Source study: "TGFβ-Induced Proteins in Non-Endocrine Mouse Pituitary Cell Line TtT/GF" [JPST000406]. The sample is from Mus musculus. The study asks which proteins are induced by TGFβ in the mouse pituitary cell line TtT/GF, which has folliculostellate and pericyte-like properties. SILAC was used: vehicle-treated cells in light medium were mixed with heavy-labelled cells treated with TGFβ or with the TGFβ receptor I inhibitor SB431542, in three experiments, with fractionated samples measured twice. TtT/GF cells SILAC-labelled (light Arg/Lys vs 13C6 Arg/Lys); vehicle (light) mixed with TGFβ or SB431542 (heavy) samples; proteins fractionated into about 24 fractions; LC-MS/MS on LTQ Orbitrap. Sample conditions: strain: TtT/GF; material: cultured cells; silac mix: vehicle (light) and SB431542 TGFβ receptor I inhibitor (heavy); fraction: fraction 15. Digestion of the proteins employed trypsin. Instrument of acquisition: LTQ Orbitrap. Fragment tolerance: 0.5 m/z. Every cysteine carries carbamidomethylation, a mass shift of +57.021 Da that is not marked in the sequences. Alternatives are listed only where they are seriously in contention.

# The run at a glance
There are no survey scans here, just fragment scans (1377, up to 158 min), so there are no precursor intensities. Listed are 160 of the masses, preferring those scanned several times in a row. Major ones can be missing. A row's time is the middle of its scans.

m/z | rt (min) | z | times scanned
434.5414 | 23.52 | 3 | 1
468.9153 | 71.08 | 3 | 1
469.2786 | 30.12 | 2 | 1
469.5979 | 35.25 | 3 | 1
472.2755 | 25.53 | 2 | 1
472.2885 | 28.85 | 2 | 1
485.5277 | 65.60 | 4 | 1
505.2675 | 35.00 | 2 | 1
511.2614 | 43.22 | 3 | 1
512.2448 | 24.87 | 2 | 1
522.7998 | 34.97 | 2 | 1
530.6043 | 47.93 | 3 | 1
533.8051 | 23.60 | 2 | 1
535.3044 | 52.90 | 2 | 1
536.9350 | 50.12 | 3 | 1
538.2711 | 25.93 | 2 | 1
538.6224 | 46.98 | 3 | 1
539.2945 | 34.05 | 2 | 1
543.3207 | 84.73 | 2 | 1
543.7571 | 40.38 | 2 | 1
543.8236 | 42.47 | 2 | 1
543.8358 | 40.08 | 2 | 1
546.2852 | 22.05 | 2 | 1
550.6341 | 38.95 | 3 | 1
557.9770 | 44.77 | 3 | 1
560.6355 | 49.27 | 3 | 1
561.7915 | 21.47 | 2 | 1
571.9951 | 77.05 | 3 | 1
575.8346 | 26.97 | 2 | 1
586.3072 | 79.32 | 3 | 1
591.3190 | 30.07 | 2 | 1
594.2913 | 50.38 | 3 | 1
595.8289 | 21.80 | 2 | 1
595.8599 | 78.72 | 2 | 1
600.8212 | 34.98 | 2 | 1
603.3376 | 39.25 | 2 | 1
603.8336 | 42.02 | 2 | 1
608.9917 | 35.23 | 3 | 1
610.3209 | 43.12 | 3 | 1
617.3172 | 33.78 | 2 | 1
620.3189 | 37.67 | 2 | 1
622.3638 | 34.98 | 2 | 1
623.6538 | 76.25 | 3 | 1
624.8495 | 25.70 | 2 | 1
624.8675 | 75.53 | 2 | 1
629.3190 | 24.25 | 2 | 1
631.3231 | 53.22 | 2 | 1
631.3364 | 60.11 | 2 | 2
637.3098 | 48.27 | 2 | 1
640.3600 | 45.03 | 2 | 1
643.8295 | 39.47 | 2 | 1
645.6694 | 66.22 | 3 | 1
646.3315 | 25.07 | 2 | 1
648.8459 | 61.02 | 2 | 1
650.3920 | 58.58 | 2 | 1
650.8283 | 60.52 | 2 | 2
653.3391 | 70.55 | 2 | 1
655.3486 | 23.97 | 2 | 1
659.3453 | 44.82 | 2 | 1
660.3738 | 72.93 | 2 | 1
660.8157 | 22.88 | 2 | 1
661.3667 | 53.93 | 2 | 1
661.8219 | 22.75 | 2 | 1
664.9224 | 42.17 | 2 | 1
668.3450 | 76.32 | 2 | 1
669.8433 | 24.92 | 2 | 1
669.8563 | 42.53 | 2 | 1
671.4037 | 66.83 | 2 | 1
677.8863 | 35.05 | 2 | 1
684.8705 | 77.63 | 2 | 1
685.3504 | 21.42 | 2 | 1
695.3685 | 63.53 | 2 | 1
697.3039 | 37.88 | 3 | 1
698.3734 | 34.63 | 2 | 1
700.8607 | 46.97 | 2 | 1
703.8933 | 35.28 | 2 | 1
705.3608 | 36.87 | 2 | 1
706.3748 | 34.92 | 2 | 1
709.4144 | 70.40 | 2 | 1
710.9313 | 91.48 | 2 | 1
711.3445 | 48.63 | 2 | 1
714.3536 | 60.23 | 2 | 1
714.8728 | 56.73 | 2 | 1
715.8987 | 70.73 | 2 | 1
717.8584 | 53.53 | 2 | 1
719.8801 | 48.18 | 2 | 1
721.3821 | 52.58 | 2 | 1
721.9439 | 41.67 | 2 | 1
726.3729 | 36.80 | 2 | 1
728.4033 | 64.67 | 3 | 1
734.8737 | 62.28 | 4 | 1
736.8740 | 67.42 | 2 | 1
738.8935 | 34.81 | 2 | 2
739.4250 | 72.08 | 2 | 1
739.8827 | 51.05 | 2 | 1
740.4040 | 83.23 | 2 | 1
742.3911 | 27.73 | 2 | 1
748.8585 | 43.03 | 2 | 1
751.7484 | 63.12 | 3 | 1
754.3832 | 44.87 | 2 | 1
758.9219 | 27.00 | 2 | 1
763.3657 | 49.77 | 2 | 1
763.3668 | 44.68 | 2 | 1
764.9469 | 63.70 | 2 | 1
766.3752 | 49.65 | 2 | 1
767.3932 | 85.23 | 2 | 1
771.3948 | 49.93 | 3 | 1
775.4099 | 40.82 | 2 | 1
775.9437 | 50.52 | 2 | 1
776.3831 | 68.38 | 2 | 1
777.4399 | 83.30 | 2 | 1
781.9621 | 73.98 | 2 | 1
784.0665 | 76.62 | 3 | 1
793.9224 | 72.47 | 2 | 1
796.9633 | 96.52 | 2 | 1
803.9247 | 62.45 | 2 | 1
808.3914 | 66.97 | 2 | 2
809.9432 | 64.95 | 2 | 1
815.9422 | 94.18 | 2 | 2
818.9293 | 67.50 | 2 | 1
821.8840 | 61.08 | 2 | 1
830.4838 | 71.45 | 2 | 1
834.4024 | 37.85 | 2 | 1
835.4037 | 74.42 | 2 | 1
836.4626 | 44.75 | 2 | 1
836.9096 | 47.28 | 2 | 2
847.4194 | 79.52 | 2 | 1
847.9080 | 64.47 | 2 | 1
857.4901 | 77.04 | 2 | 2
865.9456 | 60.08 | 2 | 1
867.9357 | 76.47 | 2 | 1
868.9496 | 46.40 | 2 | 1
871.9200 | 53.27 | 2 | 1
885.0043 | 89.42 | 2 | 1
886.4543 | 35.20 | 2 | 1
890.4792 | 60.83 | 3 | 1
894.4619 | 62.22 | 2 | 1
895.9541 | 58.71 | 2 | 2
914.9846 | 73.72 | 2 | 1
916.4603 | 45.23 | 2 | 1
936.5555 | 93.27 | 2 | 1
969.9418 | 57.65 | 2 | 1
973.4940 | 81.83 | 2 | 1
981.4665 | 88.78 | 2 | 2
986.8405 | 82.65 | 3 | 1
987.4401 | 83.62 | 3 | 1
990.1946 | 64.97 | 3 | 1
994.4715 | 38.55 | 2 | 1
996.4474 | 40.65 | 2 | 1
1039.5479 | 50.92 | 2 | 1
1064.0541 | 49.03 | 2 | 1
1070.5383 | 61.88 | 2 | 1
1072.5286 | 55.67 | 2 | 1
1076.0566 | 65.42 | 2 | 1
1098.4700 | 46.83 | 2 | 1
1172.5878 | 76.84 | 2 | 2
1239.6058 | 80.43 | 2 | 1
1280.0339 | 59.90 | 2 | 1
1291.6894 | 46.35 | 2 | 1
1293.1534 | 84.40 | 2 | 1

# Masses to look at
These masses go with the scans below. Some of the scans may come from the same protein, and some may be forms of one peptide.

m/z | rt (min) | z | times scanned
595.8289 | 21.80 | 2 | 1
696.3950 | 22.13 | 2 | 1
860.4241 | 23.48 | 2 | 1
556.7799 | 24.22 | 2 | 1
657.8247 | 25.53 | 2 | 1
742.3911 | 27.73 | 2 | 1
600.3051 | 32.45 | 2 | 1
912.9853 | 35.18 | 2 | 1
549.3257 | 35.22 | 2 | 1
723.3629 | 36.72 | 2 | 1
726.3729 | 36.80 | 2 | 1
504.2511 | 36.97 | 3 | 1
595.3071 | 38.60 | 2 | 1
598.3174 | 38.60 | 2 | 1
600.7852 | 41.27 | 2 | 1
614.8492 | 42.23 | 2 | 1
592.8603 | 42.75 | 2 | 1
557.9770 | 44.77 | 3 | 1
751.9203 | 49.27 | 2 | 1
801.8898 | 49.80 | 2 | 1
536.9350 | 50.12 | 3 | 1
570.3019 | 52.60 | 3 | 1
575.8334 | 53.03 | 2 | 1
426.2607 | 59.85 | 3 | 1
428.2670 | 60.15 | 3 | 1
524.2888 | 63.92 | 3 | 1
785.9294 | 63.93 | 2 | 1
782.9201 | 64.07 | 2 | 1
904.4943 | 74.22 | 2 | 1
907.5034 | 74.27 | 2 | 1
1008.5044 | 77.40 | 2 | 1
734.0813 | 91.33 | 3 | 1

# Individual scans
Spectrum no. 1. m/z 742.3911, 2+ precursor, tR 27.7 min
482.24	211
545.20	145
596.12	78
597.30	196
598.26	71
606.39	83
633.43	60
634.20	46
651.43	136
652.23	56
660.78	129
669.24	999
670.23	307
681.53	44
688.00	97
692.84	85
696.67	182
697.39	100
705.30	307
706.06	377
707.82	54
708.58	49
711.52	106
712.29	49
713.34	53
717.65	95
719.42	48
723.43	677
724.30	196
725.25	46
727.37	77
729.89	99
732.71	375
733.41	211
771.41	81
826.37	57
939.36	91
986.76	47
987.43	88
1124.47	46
Best hit: SGGASHSELIHNLR(+6.02)
Assignment confidence: very strong
Marked peaks: [(545.20, "y4"), (597.30, "y10-H2O²⁺"), (606.39, "y10²⁺"), (713.34, "b8"), (733.41, "prec-H2O²⁺"), (771.41, "y6"), (826.37, "b9"), (939.36, "b10"), (987.43, "y8"), (1124.47, "y9")]

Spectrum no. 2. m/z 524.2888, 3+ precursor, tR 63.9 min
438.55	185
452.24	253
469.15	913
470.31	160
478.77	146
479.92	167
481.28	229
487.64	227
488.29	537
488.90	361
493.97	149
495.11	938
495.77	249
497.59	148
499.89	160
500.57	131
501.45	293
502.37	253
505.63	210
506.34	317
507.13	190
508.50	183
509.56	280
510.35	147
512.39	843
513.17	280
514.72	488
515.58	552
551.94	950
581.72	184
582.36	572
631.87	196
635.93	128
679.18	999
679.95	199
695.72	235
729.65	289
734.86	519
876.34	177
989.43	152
Best hit: LAHPSLAGELLCQR(+6.02)
Assignment confidence: strong
Marked peaks: [(452.24, "y3-NH3"), (469.15, "y3"), (470.31, "y3 13C"), (488.29, "b5-H2O"), (495.11, "b10²⁺"), (506.34, "b5"), (551.94, "b11²⁺"), (582.36, "y4"), (631.87, "b12²⁺"), (729.65, "y13²⁺"), (876.34, "b9"), (989.43, "b10")]

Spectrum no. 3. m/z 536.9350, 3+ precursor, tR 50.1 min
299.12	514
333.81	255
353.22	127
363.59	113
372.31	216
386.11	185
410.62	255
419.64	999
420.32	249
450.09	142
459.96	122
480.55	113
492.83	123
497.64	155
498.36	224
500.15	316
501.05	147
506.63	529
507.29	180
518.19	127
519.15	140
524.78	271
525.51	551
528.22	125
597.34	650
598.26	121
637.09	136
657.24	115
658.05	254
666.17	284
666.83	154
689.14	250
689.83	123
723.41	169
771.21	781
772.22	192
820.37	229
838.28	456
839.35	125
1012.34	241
Best hit: YNDQHIPGSPFTAR(+6.02)
Assignment confidence: very strong
Marked peaks: [(299.12, "y5²⁺"), (353.22, "y3"), (363.59, "y10³⁺"), (386.11, "b6²⁺"), (410.62, "y8-H2O²⁺"), (419.64, "y8²⁺"), (497.64, "b9-H2O²⁺"), (500.15, "y4"), (506.63, "b9²⁺"), (597.34, "y5"), (598.26, "y5 13C"), (657.24, "y12-H2O²⁺"), (658.05, "b5"), (666.17, "y12²⁺ or y6-H2O"), (723.41, "y13²⁺"), (771.21, "b6"), (772.22, "b6 13C"), (820.37, "y8-H2O"), (838.28, "y8"), (839.35, "y8 13C"), (1012.34, "b9")]

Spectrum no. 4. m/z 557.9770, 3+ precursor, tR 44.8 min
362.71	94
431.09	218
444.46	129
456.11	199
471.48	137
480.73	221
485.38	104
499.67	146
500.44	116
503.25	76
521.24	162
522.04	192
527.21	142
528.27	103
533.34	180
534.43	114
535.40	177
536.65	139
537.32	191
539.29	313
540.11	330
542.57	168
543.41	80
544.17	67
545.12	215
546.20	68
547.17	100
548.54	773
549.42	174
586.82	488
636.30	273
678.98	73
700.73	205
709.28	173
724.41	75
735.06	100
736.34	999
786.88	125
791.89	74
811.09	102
Best hit: VTAEVVLVHPGGGSTSR(+6.02)
Assignment confidence: very strong
Marked peaks: [(362.71, "y8²⁺"), (431.09, "y9²⁺"), (456.11, "y4"), (480.73, "y10²⁺"), (537.32, "y11²⁺"), (586.82, "y12²⁺"), (636.30, "y13²⁺"), (724.41, "y8"), (736.34, "y15²⁺"), (786.88, "y16²⁺")]

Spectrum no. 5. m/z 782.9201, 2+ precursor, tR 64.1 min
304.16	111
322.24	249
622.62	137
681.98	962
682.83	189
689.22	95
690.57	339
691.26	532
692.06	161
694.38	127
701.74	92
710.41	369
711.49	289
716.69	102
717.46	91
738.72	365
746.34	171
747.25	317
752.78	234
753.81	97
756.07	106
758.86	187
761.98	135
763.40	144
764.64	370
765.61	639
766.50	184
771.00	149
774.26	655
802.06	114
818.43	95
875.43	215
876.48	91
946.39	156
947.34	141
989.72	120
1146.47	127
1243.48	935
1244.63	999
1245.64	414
Best hit: LAHPSLAGELLCQR
Assignment confidence: very strong
Marked peaks: [(304.16, "b3-H2O"), (322.24, "b3"), (622.62, "y11²⁺"), (689.22, "y5"), (691.26, "y12²⁺"), (747.25, "b8"), (774.26, "prec-H2O²⁺"), (818.43, "y6"), (875.43, "y7"), (946.39, "y8"), (989.72, "b10"), (1146.47, "y10"), (1243.48, "y11"), (1244.63, "b12-H2O"), (1245.64, "b12-H2O 13C")]

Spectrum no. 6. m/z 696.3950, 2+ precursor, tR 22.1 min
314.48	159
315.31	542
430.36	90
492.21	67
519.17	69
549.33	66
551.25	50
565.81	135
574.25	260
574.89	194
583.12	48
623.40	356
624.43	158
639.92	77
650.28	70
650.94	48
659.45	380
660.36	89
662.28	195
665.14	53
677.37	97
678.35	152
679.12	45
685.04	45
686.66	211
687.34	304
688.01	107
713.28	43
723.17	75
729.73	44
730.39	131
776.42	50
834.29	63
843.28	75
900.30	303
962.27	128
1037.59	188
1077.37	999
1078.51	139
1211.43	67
Best hit: LLQHGINADDK(+6.02)R(+6.02)
Assignment confidence: very strong
Marked peaks: [(315.31, "y2"), (430.36, "y3"), (492.21, "b4"), (519.17, "y9²⁺"), (549.33, "b5"), (574.25, "y10-H2O²⁺"), (583.12, "y10²⁺"), (639.92, "y11²⁺"), (662.28, "b6"), (687.34, "prec-H2O²⁺"), (713.28, "y6-NH3"), (730.39, "y6"), (776.42, "b7"), (843.28, "y7"), (900.30, "y8"), (962.27, "b9"), (1037.59, "y9"), (1077.37, "b10"), (1078.51, "b10 13C"), (1211.43, "b11")]

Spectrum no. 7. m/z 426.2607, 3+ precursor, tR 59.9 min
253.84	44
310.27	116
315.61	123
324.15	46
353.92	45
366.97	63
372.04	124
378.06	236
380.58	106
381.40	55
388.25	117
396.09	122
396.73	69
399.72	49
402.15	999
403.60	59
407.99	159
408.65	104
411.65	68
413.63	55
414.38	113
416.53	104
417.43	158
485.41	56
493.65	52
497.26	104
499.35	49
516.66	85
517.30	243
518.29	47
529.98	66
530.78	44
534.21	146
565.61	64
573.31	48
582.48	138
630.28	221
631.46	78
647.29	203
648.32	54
Best hit: LPHSVLLEIQK
Assignment confidence: very strong
Marked peaks: [(324.15, "b6²⁺"), (380.58, "b7²⁺"), (388.25, "y3"), (517.30, "y4"), (518.29, "y4 13C"), (534.21, "b5"), (582.48, "y10²⁺"), (630.28, "y5"), (631.46, "y5 13C"), (647.29, "b6"), (648.32, "b6 13C")]

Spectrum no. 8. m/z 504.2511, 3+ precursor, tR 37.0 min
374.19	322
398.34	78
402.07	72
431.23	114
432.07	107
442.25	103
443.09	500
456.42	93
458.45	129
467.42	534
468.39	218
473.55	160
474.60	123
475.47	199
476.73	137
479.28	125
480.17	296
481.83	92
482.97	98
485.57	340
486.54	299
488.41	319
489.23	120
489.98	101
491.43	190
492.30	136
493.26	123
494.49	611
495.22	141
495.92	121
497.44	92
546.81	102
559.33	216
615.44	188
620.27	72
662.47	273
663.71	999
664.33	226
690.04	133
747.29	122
Best hit: SPPHCELMAGHLR(+6.02)
Assignment confidence: very strong
Marked peaks: [(431.23, "y3"), (443.09, "y11³⁺"), (476.73, "b8²⁺"), (488.41, "y4"), (489.23, "y4 13C"), (546.81, "y9²⁺"), (559.33, "y5"), (615.44, "y10²⁺"), (663.71, "y11²⁺")]

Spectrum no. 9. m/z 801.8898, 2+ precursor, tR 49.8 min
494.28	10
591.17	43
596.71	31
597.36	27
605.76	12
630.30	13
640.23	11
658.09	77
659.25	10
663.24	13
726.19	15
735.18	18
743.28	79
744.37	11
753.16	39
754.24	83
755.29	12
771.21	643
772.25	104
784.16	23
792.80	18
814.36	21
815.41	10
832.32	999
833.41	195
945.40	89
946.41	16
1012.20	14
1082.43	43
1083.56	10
Against scan 3, this peptide measures about 6.02 Da lighter. The peaks in common include scan 3's b5 and b6. Moved by the same mass: that scan's y5 to 591.17, y8 to 832.32.
Best hit: YNDQHIPGSPFTAR
Assignment confidence: very strong
Marked peaks: [(591.17, "y5"), (596.71, "y11-H2O²⁺"), (658.09, "b5"), (659.25, "b5 13C"), (743.28, "a6"), (753.16, "b6-H2O"), (754.24, "b6-NH3"), (755.29, "b6-NH3 13C"), (771.21, "b6"), (772.25, "b6 13C"), (814.36, "y8-H2O"), (815.41, "y8-H2O 13C"), (832.32, "y8"), (833.41, "y8 13C"), (945.40, "y9"), (946.41, "y9 13C"), (1082.43, "y10"), (1083.56, "y10 13C")]

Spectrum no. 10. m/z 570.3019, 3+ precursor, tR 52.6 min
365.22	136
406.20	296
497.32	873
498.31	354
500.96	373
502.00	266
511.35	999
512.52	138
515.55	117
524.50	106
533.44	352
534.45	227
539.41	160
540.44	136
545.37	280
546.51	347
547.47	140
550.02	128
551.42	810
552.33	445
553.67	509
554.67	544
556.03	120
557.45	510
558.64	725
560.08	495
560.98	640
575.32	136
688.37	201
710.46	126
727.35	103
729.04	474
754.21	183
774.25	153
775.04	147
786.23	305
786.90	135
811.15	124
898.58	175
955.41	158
Best hit: HDGYGSHGPLLPLPSR(+6.02)
Assignment confidence: very strong
Marked peaks: [(365.22, "y3"), (406.20, "b8²⁺"), (511.35, "b10²⁺"), (575.32, "y5"), (688.37, "y6"), (729.04, "y14²⁺"), (754.21, "b7"), (786.23, "y15²⁺"), (811.15, "b8"), (898.58, "y8"), (955.41, "y9")]

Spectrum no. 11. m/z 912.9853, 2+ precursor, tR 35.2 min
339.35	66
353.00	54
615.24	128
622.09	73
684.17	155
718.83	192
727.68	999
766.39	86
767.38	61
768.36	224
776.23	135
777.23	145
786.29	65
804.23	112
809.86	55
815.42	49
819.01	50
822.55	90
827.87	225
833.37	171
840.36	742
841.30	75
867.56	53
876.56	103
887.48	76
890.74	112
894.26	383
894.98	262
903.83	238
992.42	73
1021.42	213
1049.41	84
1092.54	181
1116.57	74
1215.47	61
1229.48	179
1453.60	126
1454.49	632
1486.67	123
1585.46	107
Best hit: VATVPQHATSGPGPADVSK(+6.02)
Assignment confidence: very strong
Marked peaks: [(339.35, "y3"), (353.00, "b4-H2O"), (615.24, "y13²⁺"), (622.09, "y6"), (718.83, "y15-H2O²⁺"), (727.68, "y15²⁺"), (768.36, "y16-H2O²⁺"), (776.23, "y8"), (777.23, "y16²⁺"), (786.29, "b8-H2O"), (804.23, "b8"), (815.42, "y9-H2O"), (819.01, "y17-H2O²⁺"), (827.87, "y17²⁺ or b18-H2O²⁺"), (833.37, "y9"), (887.48, "b9-H2O"), (903.83, "prec-H2O²⁺"), (992.42, "b10"), (1021.42, "y11"), (1049.41, "b11"), (1092.54, "y12"), (1229.48, "y13"), (1454.49, "y15"), (1486.67, "b16"), (1585.46, "b17")]

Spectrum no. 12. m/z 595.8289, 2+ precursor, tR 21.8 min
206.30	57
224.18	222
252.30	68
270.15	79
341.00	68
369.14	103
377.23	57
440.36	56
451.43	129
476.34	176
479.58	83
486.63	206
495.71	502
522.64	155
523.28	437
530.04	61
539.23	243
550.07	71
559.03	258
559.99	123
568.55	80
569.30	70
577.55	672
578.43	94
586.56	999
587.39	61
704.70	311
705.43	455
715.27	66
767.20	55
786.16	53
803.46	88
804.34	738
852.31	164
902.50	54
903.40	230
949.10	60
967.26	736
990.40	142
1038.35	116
Best hit: LSSVVTQHDAK(+6.02)
Assignment confidence: very strong
Marked peaks: [(224.18, "y2"), (270.15, "b3-H2O"), (369.14, "b4-H2O"), (476.34, "y4"), (495.71, "y9²⁺"), (539.23, "y10²⁺"), (586.56, "prec-H2O²⁺"), (705.43, "y6"), (715.27, "b7"), (786.16, "y7-H2O"), (804.34, "y7"), (852.31, "b8"), (903.40, "y8"), (967.26, "b9"), (990.40, "y9"), (1038.35, "b10")]

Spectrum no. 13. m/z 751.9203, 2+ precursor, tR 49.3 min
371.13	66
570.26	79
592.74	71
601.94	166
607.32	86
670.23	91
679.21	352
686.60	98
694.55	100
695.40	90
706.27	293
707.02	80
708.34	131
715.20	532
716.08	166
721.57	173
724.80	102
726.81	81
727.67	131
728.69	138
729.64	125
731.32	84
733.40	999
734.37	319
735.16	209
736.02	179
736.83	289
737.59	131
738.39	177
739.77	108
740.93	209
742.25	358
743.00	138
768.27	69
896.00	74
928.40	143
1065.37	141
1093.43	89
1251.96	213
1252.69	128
Best hit: LHNELQSGTLSLGK(+6.02)
Assignment confidence: moderate
Marked peaks: [(570.26, "y11²⁺"), (607.32, "b5"), (743.00, "prec-H2O²⁺"), (768.27, "y8"), (1093.43, "b10"), (1252.69, "y12")]

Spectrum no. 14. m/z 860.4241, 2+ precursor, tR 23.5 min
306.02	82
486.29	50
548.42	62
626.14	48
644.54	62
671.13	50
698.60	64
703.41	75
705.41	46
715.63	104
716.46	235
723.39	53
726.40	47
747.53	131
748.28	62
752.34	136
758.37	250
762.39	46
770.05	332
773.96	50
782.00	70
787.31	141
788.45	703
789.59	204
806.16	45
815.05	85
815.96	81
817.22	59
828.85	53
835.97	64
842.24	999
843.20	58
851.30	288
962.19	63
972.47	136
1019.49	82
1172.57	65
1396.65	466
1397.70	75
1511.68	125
Best hit: HADHSSLTLGSGSSTTR(+6.02)
Assignment confidence: very strong
Marked peaks: [(306.02, "b3-H2O"), (747.53, "y15-H2O²⁺"), (748.28, "b7"), (758.37, "y8"), (851.30, "prec-H2O²⁺"), (972.47, "y10"), (1019.49, "b10"), (1172.57, "y12"), (1396.65, "y14"), (1397.70, "y14 13C"), (1511.68, "y15")]

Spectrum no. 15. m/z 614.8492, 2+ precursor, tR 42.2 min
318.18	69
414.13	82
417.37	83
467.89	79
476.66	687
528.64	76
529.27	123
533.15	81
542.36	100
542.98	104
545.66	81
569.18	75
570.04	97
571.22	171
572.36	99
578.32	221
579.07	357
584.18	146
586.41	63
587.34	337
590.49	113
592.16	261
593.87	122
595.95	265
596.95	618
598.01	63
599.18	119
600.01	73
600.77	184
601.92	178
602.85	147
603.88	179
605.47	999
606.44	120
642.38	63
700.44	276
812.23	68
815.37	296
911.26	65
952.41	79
Best hit: YLHDLGIVHR(+6.02)
Assignment confidence: very strong
Marked peaks: [(318.18, "y2"), (414.13, "b3"), (417.37, "y3"), (467.89, "y8-H2O²⁺"), (476.66, "y8²⁺"), (529.27, "b4"), (587.34, "y5"), (605.47, "prec-H2O²⁺"), (642.38, "b5"), (700.44, "y6"), (812.23, "b7"), (815.37, "y7"), (911.26, "b8"), (952.41, "y8")]

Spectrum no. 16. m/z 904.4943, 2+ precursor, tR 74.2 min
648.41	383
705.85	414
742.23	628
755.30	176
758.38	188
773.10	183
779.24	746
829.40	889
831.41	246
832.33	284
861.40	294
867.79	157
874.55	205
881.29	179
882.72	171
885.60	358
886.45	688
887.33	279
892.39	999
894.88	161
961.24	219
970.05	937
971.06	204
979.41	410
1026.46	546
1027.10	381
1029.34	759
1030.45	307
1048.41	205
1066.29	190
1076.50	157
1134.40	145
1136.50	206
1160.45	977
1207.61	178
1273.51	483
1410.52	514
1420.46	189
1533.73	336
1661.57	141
Best hit: ANIVHLMLSSPEQIQK
Assignment confidence: very strong
Marked peaks: [(648.41, "b6"), (705.85, "y12²⁺"), (742.23, "y6"), (755.30, "y13²⁺"), (779.24, "b7"), (829.40, "y7"), (831.41, "b15²⁺"), (892.39, "b8"), (979.41, "b9"), (1029.34, "y9"), (1030.45, "y9 13C"), (1048.41, "b10-H2O"), (1066.29, "b10"), (1160.45, "y10"), (1273.51, "y11"), (1410.52, "y12"), (1420.46, "b13"), (1533.73, "b14")]

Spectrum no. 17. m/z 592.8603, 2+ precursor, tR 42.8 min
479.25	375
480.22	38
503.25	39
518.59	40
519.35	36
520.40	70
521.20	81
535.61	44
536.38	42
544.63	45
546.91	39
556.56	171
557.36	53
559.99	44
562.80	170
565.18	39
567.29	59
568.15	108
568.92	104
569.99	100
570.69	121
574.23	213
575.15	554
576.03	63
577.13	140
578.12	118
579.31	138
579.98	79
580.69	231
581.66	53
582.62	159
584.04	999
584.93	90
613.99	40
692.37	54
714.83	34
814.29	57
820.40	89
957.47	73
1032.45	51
Best hit: LNHQAELLLK(+6.02)
Assignment confidence: very strong
Marked peaks: [(479.25, "y8²⁺"), (584.04, "prec-H2O²⁺"), (692.37, "y6"), (820.40, "y7"), (957.47, "y8"), (1032.45, "b9")]

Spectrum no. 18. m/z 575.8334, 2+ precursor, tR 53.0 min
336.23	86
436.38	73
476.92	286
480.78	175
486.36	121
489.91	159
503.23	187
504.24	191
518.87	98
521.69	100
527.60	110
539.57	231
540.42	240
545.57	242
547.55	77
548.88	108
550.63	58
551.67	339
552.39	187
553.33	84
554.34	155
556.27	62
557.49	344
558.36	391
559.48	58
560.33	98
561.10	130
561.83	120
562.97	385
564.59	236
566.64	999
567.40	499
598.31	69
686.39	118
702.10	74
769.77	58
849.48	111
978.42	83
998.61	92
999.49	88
Best hit: ATEYHLGLLK(+6.02)
Assignment confidence: very strong
Marked peaks: [(436.38, "y4"), (489.91, "y8²⁺"), (540.42, "y9²⁺"), (566.64, "prec-H2O²⁺"), (686.39, "y6"), (849.48, "y7"), (978.42, "y8"), (998.61, "b9")]

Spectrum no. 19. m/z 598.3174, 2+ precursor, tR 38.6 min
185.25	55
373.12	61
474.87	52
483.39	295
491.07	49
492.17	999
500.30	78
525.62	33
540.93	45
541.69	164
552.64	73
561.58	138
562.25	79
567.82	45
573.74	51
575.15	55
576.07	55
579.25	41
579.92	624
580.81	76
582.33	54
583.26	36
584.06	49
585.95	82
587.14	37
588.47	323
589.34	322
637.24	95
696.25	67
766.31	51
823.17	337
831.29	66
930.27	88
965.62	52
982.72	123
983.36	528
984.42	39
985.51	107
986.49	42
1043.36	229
Best hit: LVCGEHSFIK(+6.02)
Assignment confidence: very strong
Marked peaks: [(373.12, "b3"), (483.39, "y8-H2O²⁺"), (492.17, "y8²⁺"), (500.30, "y4"), (541.69, "y9²⁺"), (637.24, "y5"), (696.25, "b6"), (766.31, "y6"), (823.17, "y7"), (930.27, "b8"), (983.36, "y8"), (984.42, "y8 13C"), (1043.36, "b9")]

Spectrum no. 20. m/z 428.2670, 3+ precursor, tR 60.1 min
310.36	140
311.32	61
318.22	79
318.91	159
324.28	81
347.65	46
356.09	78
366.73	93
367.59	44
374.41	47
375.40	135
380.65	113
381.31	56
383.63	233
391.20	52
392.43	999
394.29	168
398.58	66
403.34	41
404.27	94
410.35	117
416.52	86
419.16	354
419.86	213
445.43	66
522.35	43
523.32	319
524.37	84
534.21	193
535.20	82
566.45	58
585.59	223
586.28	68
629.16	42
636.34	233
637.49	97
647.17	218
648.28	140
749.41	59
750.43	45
Relative to scan 7, this peptide measures about 6.02 Da heavier. Recurring here: that scan's b5, b6, b6²⁺ and b7²⁺. Moved by the same mass, divided by the ion's charge: scan 7's y3 to 394.29, y4 to 523.32, y5 to 636.34, y10²⁺ to 585.59.
Best hit: LPHSVLLEIQK(+6.02)
Assignment confidence: very strong
Marked peaks: [(318.91, "y5²⁺"), (324.28, "b6²⁺"), (375.40, "y6²⁺"), (380.65, "b7²⁺"), (394.29, "y3"), (445.43, "b8²⁺"), (523.32, "y4"), (524.37, "y4 13C"), (534.21, "b5"), (535.20, "b5 13C"), (585.59, "y10²⁺"), (636.34, "y5"), (637.49, "y5 13C"), (647.17, "b6"), (749.41, "y6")]

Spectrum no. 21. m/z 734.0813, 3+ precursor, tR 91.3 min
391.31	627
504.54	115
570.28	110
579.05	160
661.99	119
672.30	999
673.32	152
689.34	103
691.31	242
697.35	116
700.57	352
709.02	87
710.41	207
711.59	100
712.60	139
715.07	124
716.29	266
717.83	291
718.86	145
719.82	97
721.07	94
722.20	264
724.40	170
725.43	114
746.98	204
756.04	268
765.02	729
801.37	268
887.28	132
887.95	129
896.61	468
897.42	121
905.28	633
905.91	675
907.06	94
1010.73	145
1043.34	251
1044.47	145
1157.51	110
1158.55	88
Best hit: VFHLPTTTFIGGQEPALPLR(+6.02)
Assignment confidence: strong
Marked peaks: [(391.31, "y3"), (579.05, "y11²⁺ or b10²⁺"), (672.30, "y6"), (673.32, "y6 13C"), (691.31, "b13-H2O²⁺"), (700.57, "b13²⁺"), (756.04, "b14-H2O²⁺"), (765.02, "b14²⁺"), (801.37, "y7"), (896.61, "b17-H2O²⁺"), (905.91, "b17²⁺"), (1010.73, "b19²⁺"), (1043.34, "y10"), (1157.51, "b10"), (1158.55, "b10 13C")]

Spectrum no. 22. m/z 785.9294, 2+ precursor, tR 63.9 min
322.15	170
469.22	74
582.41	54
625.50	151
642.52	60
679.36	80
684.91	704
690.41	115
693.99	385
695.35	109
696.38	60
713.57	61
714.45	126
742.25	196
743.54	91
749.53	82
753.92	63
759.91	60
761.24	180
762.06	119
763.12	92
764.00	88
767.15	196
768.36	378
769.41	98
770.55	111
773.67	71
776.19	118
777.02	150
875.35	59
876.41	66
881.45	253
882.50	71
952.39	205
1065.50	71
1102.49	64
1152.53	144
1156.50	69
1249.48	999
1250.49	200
The same neutral mass as scan 2, at another charge and at about the same time. Shared peaks include scan 2's b9, y3 and y4.
Best hit: LAHPSLAGELLCQR(+6.02)
Assignment confidence: very strong
Marked peaks: [(322.15, "b3"), (469.22, "y3"), (582.41, "y4"), (625.50, "y11²⁺"), (684.91, "y12-H2O²⁺"), (690.41, "b7"), (693.99, "y12²⁺"), (695.35, "y5"), (696.38, "y5 13C"), (777.02, "prec-H2O²⁺"), (876.41, "b9"), (881.45, "y7"), (882.50, "y7 13C"), (952.39, "y8"), (1065.50, "y9"), (1102.49, "b11"), (1152.53, "y10"), (1249.48, "y11"), (1250.49, "y11 13C")]

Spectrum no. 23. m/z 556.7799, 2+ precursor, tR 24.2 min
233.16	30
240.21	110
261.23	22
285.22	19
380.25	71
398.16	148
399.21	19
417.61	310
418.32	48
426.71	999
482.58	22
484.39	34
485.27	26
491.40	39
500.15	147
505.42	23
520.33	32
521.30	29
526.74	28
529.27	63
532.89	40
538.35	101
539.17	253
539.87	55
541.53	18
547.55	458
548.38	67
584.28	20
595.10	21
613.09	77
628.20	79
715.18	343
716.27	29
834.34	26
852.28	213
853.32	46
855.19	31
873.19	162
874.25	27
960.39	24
Best hit: LFHSVCESK(+6.02)
Assignment confidence: very strong
Marked peaks: [(233.16, "a2"), (240.21, "y2"), (261.23, "b2"), (380.25, "b3-H2O"), (398.16, "b3"), (399.21, "b3 13C"), (417.61, "y7-H2O²⁺"), (426.71, "y7²⁺"), (500.15, "y8²⁺"), (529.27, "y4"), (547.55, "prec-H2O²⁺"), (584.28, "b5"), (628.20, "y5"), (715.18, "y6"), (834.34, "y7-H2O"), (852.28, "y7"), (853.32, "y7 13C"), (855.19, "b7-H2O"), (873.19, "b7"), (874.25, "b7 13C"), (960.39, "b8")]

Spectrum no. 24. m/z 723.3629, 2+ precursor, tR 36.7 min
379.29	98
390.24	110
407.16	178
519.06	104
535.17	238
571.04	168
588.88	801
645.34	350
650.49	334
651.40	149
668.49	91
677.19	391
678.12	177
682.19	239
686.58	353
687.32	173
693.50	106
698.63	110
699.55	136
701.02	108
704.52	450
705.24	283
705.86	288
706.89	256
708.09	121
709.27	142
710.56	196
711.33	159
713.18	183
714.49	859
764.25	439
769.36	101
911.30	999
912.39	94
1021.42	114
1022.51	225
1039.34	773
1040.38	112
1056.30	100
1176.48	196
Best hit: GVLHQFSGTETNR
Assignment confidence: very strong
Marked peaks: [(390.24, "y3"), (407.16, "b4"), (519.06, "y4"), (535.17, "b5"), (588.88, "y10²⁺"), (645.34, "y11²⁺"), (677.19, "y6"), (678.12, "y6 13C"), (682.19, "b6"), (714.49, "prec-H2O²⁺"), (764.25, "y7"), (769.36, "b7"), (911.30, "y8"), (912.39, "y8 13C"), (1039.34, "y9"), (1040.38, "y9 13C"), (1056.30, "b10"), (1176.48, "y10")]

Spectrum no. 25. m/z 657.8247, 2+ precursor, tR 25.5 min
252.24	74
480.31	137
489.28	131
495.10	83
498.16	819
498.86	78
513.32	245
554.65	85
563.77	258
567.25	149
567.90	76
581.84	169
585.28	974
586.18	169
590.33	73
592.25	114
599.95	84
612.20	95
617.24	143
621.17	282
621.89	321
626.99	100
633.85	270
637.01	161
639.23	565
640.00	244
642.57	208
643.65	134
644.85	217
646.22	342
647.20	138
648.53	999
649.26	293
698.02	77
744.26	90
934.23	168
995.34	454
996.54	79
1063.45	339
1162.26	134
Best hit: MGMPSGHHVEVK(+6.02)
Assignment confidence: very strong
Marked peaks: [(252.24, "y2"), (480.31, "y4"), (489.28, "y9-H2O²⁺"), (498.16, "y9²⁺"), (563.77, "y10²⁺"), (581.84, "b11²⁺"), (592.25, "y11²⁺"), (617.24, "y5"), (648.53, "prec-H2O²⁺"), (698.02, "b7"), (934.23, "b9"), (995.34, "y9"), (996.54, "y9 13C"), (1063.45, "b10"), (1162.26, "b11")]

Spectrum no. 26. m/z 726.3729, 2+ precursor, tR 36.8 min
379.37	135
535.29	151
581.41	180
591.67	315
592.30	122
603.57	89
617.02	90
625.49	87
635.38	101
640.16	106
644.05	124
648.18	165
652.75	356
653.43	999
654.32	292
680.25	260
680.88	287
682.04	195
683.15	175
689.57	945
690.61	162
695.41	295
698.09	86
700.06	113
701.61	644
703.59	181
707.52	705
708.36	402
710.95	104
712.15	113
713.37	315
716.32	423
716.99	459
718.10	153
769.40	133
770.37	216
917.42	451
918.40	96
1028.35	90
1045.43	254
Compared with scan 24, the neutral mass is about 6.02 Da heavier. Shared peaks include that scan's b5 and b7. Moved by the same mass, divided by the ion's charge: scan 24's y7 to 770.37, y8 to 917.42, y9 to 1045.43, y10²⁺ to 591.67.
Best hit: GVLHQFSGTETNR(+6.02)
Assignment confidence: very strong
Marked peaks: [(535.29, "b5"), (591.67, "y10²⁺"), (698.09, "y12²⁺"), (716.99, "prec-H2O²⁺"), (769.40, "b7"), (770.37, "y7"), (917.42, "y8"), (918.40, "y8 13C"), (1045.43, "y9")]

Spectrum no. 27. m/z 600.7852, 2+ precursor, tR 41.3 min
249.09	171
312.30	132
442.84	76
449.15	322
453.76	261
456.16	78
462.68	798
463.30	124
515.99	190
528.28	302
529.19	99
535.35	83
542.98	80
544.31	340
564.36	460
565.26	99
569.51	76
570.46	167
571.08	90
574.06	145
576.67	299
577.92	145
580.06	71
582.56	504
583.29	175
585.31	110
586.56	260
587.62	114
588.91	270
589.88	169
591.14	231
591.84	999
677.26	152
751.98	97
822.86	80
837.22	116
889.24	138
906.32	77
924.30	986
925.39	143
Best hit: LYSCLDHMR(+6.02)
Assignment confidence: very strong
Marked peaks: [(249.09, "a2"), (312.30, "y2"), (449.15, "y3"), (462.68, "y7²⁺"), (544.31, "y8²⁺"), (564.36, "y4"), (565.26, "y4 13C"), (591.84, "prec-H2O²⁺"), (677.26, "y5"), (837.22, "y6"), (889.24, "b7"), (906.32, "y7-H2O"), (924.30, "y7"), (925.39, "y7 13C")]

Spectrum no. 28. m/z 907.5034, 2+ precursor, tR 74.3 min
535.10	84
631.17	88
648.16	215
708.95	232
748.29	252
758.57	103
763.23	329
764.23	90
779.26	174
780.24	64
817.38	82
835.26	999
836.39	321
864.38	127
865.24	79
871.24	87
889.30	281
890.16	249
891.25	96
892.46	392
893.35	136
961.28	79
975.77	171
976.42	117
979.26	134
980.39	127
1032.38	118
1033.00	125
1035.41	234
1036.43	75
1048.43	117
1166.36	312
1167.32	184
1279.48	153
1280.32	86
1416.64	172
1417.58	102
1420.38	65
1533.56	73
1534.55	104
Compared with scan 16, this peptide measures about 6.02 Da heavier. Shared peaks include that scan's b6, b7, b8, b9, b13 and b14. Moved by the same mass: that scan's y6 to 748.29, y7 to 835.26, y9 to 1035.41, y10 to 1166.36, y11 to 1279.48.
Best hit: ANIVHLMLSSPEQIQK(+6.02)
Assignment confidence: very strong
Marked peaks: [(535.10, "b5"), (631.17, "b6-NH3"), (648.16, "b6"), (708.95, "y12²⁺"), (748.29, "y6"), (779.26, "b7"), (780.24, "b7 13C"), (817.38, "y7-H2O"), (835.26, "y7"), (836.39, "y7 13C"), (864.38, "a8"), (892.46, "b8"), (893.35, "b8 13C"), (961.28, "b9-H2O"), (979.26, "b9"), (1035.41, "y9"), (1036.43, "y9 13C"), (1048.43, "b10-H2O"), (1166.36, "y10"), (1167.32, "y10 13C"), (1279.48, "y11"), (1280.32, "y11 13C"), (1416.64, "y12"), (1417.58, "y12 13C"), (1420.38, "b13"), (1533.56, "b14")]

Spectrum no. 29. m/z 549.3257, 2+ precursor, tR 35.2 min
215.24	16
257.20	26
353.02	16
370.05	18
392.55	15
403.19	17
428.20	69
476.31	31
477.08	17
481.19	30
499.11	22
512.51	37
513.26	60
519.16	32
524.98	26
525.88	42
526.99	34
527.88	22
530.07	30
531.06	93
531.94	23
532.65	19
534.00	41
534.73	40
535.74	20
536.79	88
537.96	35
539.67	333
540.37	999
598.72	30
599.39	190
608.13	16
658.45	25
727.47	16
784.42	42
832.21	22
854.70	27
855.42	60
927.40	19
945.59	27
Best hit: ELAGQPVHLK(+6.02)
Assignment confidence: very strong
Marked peaks: [(428.20, "y8²⁺"), (481.19, "b5-H2O"), (499.11, "b5"), (540.37, "prec-H2O²⁺"), (599.39, "y5"), (784.42, "y7"), (832.21, "b8"), (855.42, "y8"), (945.59, "b9")]

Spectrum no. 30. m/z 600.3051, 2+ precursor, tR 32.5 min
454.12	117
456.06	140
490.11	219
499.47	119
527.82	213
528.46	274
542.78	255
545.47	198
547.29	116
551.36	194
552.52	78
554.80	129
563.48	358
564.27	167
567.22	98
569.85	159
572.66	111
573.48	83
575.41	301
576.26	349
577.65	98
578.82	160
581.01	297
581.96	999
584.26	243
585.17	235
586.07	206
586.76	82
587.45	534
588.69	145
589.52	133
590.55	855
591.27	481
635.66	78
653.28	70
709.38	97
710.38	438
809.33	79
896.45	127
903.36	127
Best hit: DSTSVYHISGK(+6.02)
Assignment confidence: very strong
Marked peaks: [(490.11, "b5"), (499.47, "y9²⁺"), (542.78, "y10²⁺"), (547.29, "y5"), (591.27, "prec-H2O²⁺"), (653.28, "b6"), (710.38, "y6"), (809.33, "y7"), (896.45, "y8"), (903.36, "b8")]

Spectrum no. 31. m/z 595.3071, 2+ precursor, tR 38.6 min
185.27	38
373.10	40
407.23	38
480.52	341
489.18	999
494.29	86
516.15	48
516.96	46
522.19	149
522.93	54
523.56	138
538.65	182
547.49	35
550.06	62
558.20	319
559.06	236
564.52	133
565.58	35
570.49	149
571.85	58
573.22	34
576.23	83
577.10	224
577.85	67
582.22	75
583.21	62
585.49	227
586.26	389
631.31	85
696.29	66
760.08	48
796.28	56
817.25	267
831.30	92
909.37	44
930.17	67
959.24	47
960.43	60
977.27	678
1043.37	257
Relative to scan 19, the neutral mass is about 6.02 Da lighter. Shared peaks include scan 19's b3, b6, b8 and b9. Shifted by that mass: scan 19's y4 to 494.29, y5 to 631.31, y6 to 760.08, y7 to 817.25, y8 to 977.27.
Best hit: LVCGEHSFIK
Assignment confidence: very strong
Marked peaks: [(373.10, "b3"), (407.23, "y3"), (489.18, "y8²⁺"), (494.29, "y4"), (522.19, "b9²⁺"), (538.65, "y9²⁺"), (586.26, "prec-H2O²⁺"), (631.31, "y5"), (696.29, "b6"), (760.08, "y6"), (817.25, "y7"), (930.17, "b8"), (959.24, "y8-H2O"), (960.43, "y8-NH3"), (977.27, "y8"), (1043.37, "b9")]

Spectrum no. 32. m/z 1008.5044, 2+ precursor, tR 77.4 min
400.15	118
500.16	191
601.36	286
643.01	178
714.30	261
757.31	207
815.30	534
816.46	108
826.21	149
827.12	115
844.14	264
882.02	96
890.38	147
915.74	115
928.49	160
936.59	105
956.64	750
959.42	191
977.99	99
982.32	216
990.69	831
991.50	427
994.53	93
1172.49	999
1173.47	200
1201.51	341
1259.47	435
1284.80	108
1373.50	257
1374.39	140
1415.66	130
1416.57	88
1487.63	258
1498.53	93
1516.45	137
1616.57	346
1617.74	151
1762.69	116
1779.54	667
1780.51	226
Best hit: VHYENNSPFLTITSMTR(+6.02)
Assignment confidence: very strong
Marked peaks: [(400.15, "b3"), (500.16, "y4"), (601.36, "y5 or b10²⁺"), (643.01, "b5"), (714.30, "y6"), (757.31, "b6"), (815.30, "y7"), (816.46, "y7 13C"), (826.21, "b7-H2O"), (844.14, "b7"), (890.38, "y15²⁺"), (928.49, "y8"), (1172.49, "y10"), (1173.47, "y10 13C"), (1201.51, "b10"), (1259.47, "y11"), (1373.50, "y12"), (1374.39, "y12 13C"), (1415.66, "b12"), (1416.57, "b12 13C"), (1487.63, "y13"), (1498.53, "b13-H2O"), (1516.45, "b13"), (1616.57, "y14"), (1617.74, "y14 13C"), (1762.69, "y15-NH3"), (1779.54, "y15"), (1780.51, "y15 13C")]

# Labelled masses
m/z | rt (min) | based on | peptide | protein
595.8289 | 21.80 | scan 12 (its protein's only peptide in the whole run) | LSSVVTQHDAK(+6.02) | Yars1 (rests on one peptide)
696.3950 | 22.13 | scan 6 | LLQHGINADDK(+6.02)R(+6.02) | Ipo9
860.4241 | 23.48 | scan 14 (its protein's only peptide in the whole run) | HADHSSLTLGSGSSTTR(+6.02) | Huwe1 (rests on one peptide)
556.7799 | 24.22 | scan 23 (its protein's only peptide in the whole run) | LFHSVCESK(+6.02) | Naa15 (rests on one peptide)
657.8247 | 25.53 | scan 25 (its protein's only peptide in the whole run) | MGMPSGHHVEVK(+6.02) | Zc3hav1 (rests on one peptide)
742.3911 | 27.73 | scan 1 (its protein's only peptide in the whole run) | SGGASHSELIHNLR(+6.02) | Pcmt1 (rests on one peptide)
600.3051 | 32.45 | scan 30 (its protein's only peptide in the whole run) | DSTSVYHISGK(+6.02) | Smc4 (rests on one peptide)
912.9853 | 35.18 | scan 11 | VATVPQHATSGPGPADVSK(+6.02) | Flna
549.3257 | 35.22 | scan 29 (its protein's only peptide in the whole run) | ELAGQPVHLK(+6.02) | Capn1 (rests on one peptide)
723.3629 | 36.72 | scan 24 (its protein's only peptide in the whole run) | GVLHQFSGTETNR | Ak4 (rests on one peptide)
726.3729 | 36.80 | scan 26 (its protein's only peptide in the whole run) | GVLHQFSGTETNR(+6.02) | Ak4 (rests on one peptide)
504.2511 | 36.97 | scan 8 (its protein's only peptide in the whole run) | SPPHCELMAGHLR(+6.02) | Cherp (rests on one peptide)
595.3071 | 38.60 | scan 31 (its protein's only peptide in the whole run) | LVCGEHSFIK | Ifi204 (rests on one peptide)
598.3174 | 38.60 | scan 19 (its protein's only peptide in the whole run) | LVCGEHSFIK(+6.02) | Ifi204 (rests on one peptide)
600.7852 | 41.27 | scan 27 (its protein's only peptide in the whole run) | LYSCLDHMR(+6.02) | Hbs1l (rests on one peptide)
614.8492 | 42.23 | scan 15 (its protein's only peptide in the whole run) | YLHDLGIVHR(+6.02) | Camk1 (rests on one peptide)
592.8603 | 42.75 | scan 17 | LNHQAELLLK(+6.02) | Dst
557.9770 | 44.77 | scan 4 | VTAEVVLVHPGGGSTSR(+6.02) | Rpn1
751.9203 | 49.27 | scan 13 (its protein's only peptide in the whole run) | LHNELQSGTLSLGK(+6.02) (uncertain) | Rrp12, if the peptide is right (rests on one peptide)
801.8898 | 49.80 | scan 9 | YNDQHIPGSPFTAR | Flna
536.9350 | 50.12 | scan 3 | YNDQHIPGSPFTAR(+6.02) | Flna
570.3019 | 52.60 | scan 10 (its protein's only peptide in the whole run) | HDGYGSHGPLLPLPSR(+6.02) | Hnrnpll (rests on one peptide)
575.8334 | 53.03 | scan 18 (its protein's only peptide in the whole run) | ATEYHLGLLK(+6.02) | Drg2 (rests on one peptide)
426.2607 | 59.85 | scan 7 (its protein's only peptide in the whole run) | LPHSVLLEIQK | Psat1 (rests on one peptide)
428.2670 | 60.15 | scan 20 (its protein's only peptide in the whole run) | LPHSVLLEIQK(+6.02) | Psat1 (rests on one peptide)
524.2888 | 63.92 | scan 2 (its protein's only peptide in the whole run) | LAHPSLAGELLCQR(+6.02) | Man2b2 (rests on one peptide)
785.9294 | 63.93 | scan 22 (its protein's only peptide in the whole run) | LAHPSLAGELLCQR(+6.02) | Man2b2 (rests on one peptide)
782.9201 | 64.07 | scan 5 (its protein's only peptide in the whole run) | LAHPSLAGELLCQR | Man2b2 (rests on one peptide)
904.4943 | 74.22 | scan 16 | ANIVHLMLSSPEQIQK | Cse1l
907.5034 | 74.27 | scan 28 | ANIVHLMLSSPEQIQK(+6.02) | Cse1l
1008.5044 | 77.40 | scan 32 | VHYENNSPFLTITSMTR(+6.02) | Rpn1
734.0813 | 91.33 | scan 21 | VFHLPTTTFIGGQEPALPLR(+6.02) | Ogdh

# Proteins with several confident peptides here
- Scans 3, 9 and 11: 2 peptides of Filamin-A (Flna, Q8BTM8). These scans cover residues 1938-1951 and 2541-2559 of its 2647 residues.
- Scans 4 and 32: 2 peptides of Dolichyl-diphosphooligosaccharide--protein glycosyltransferase subunit 1 (Rpn1, Q91YQ5). These scans cover residues 50-66 and 217-233 of its 608 residues.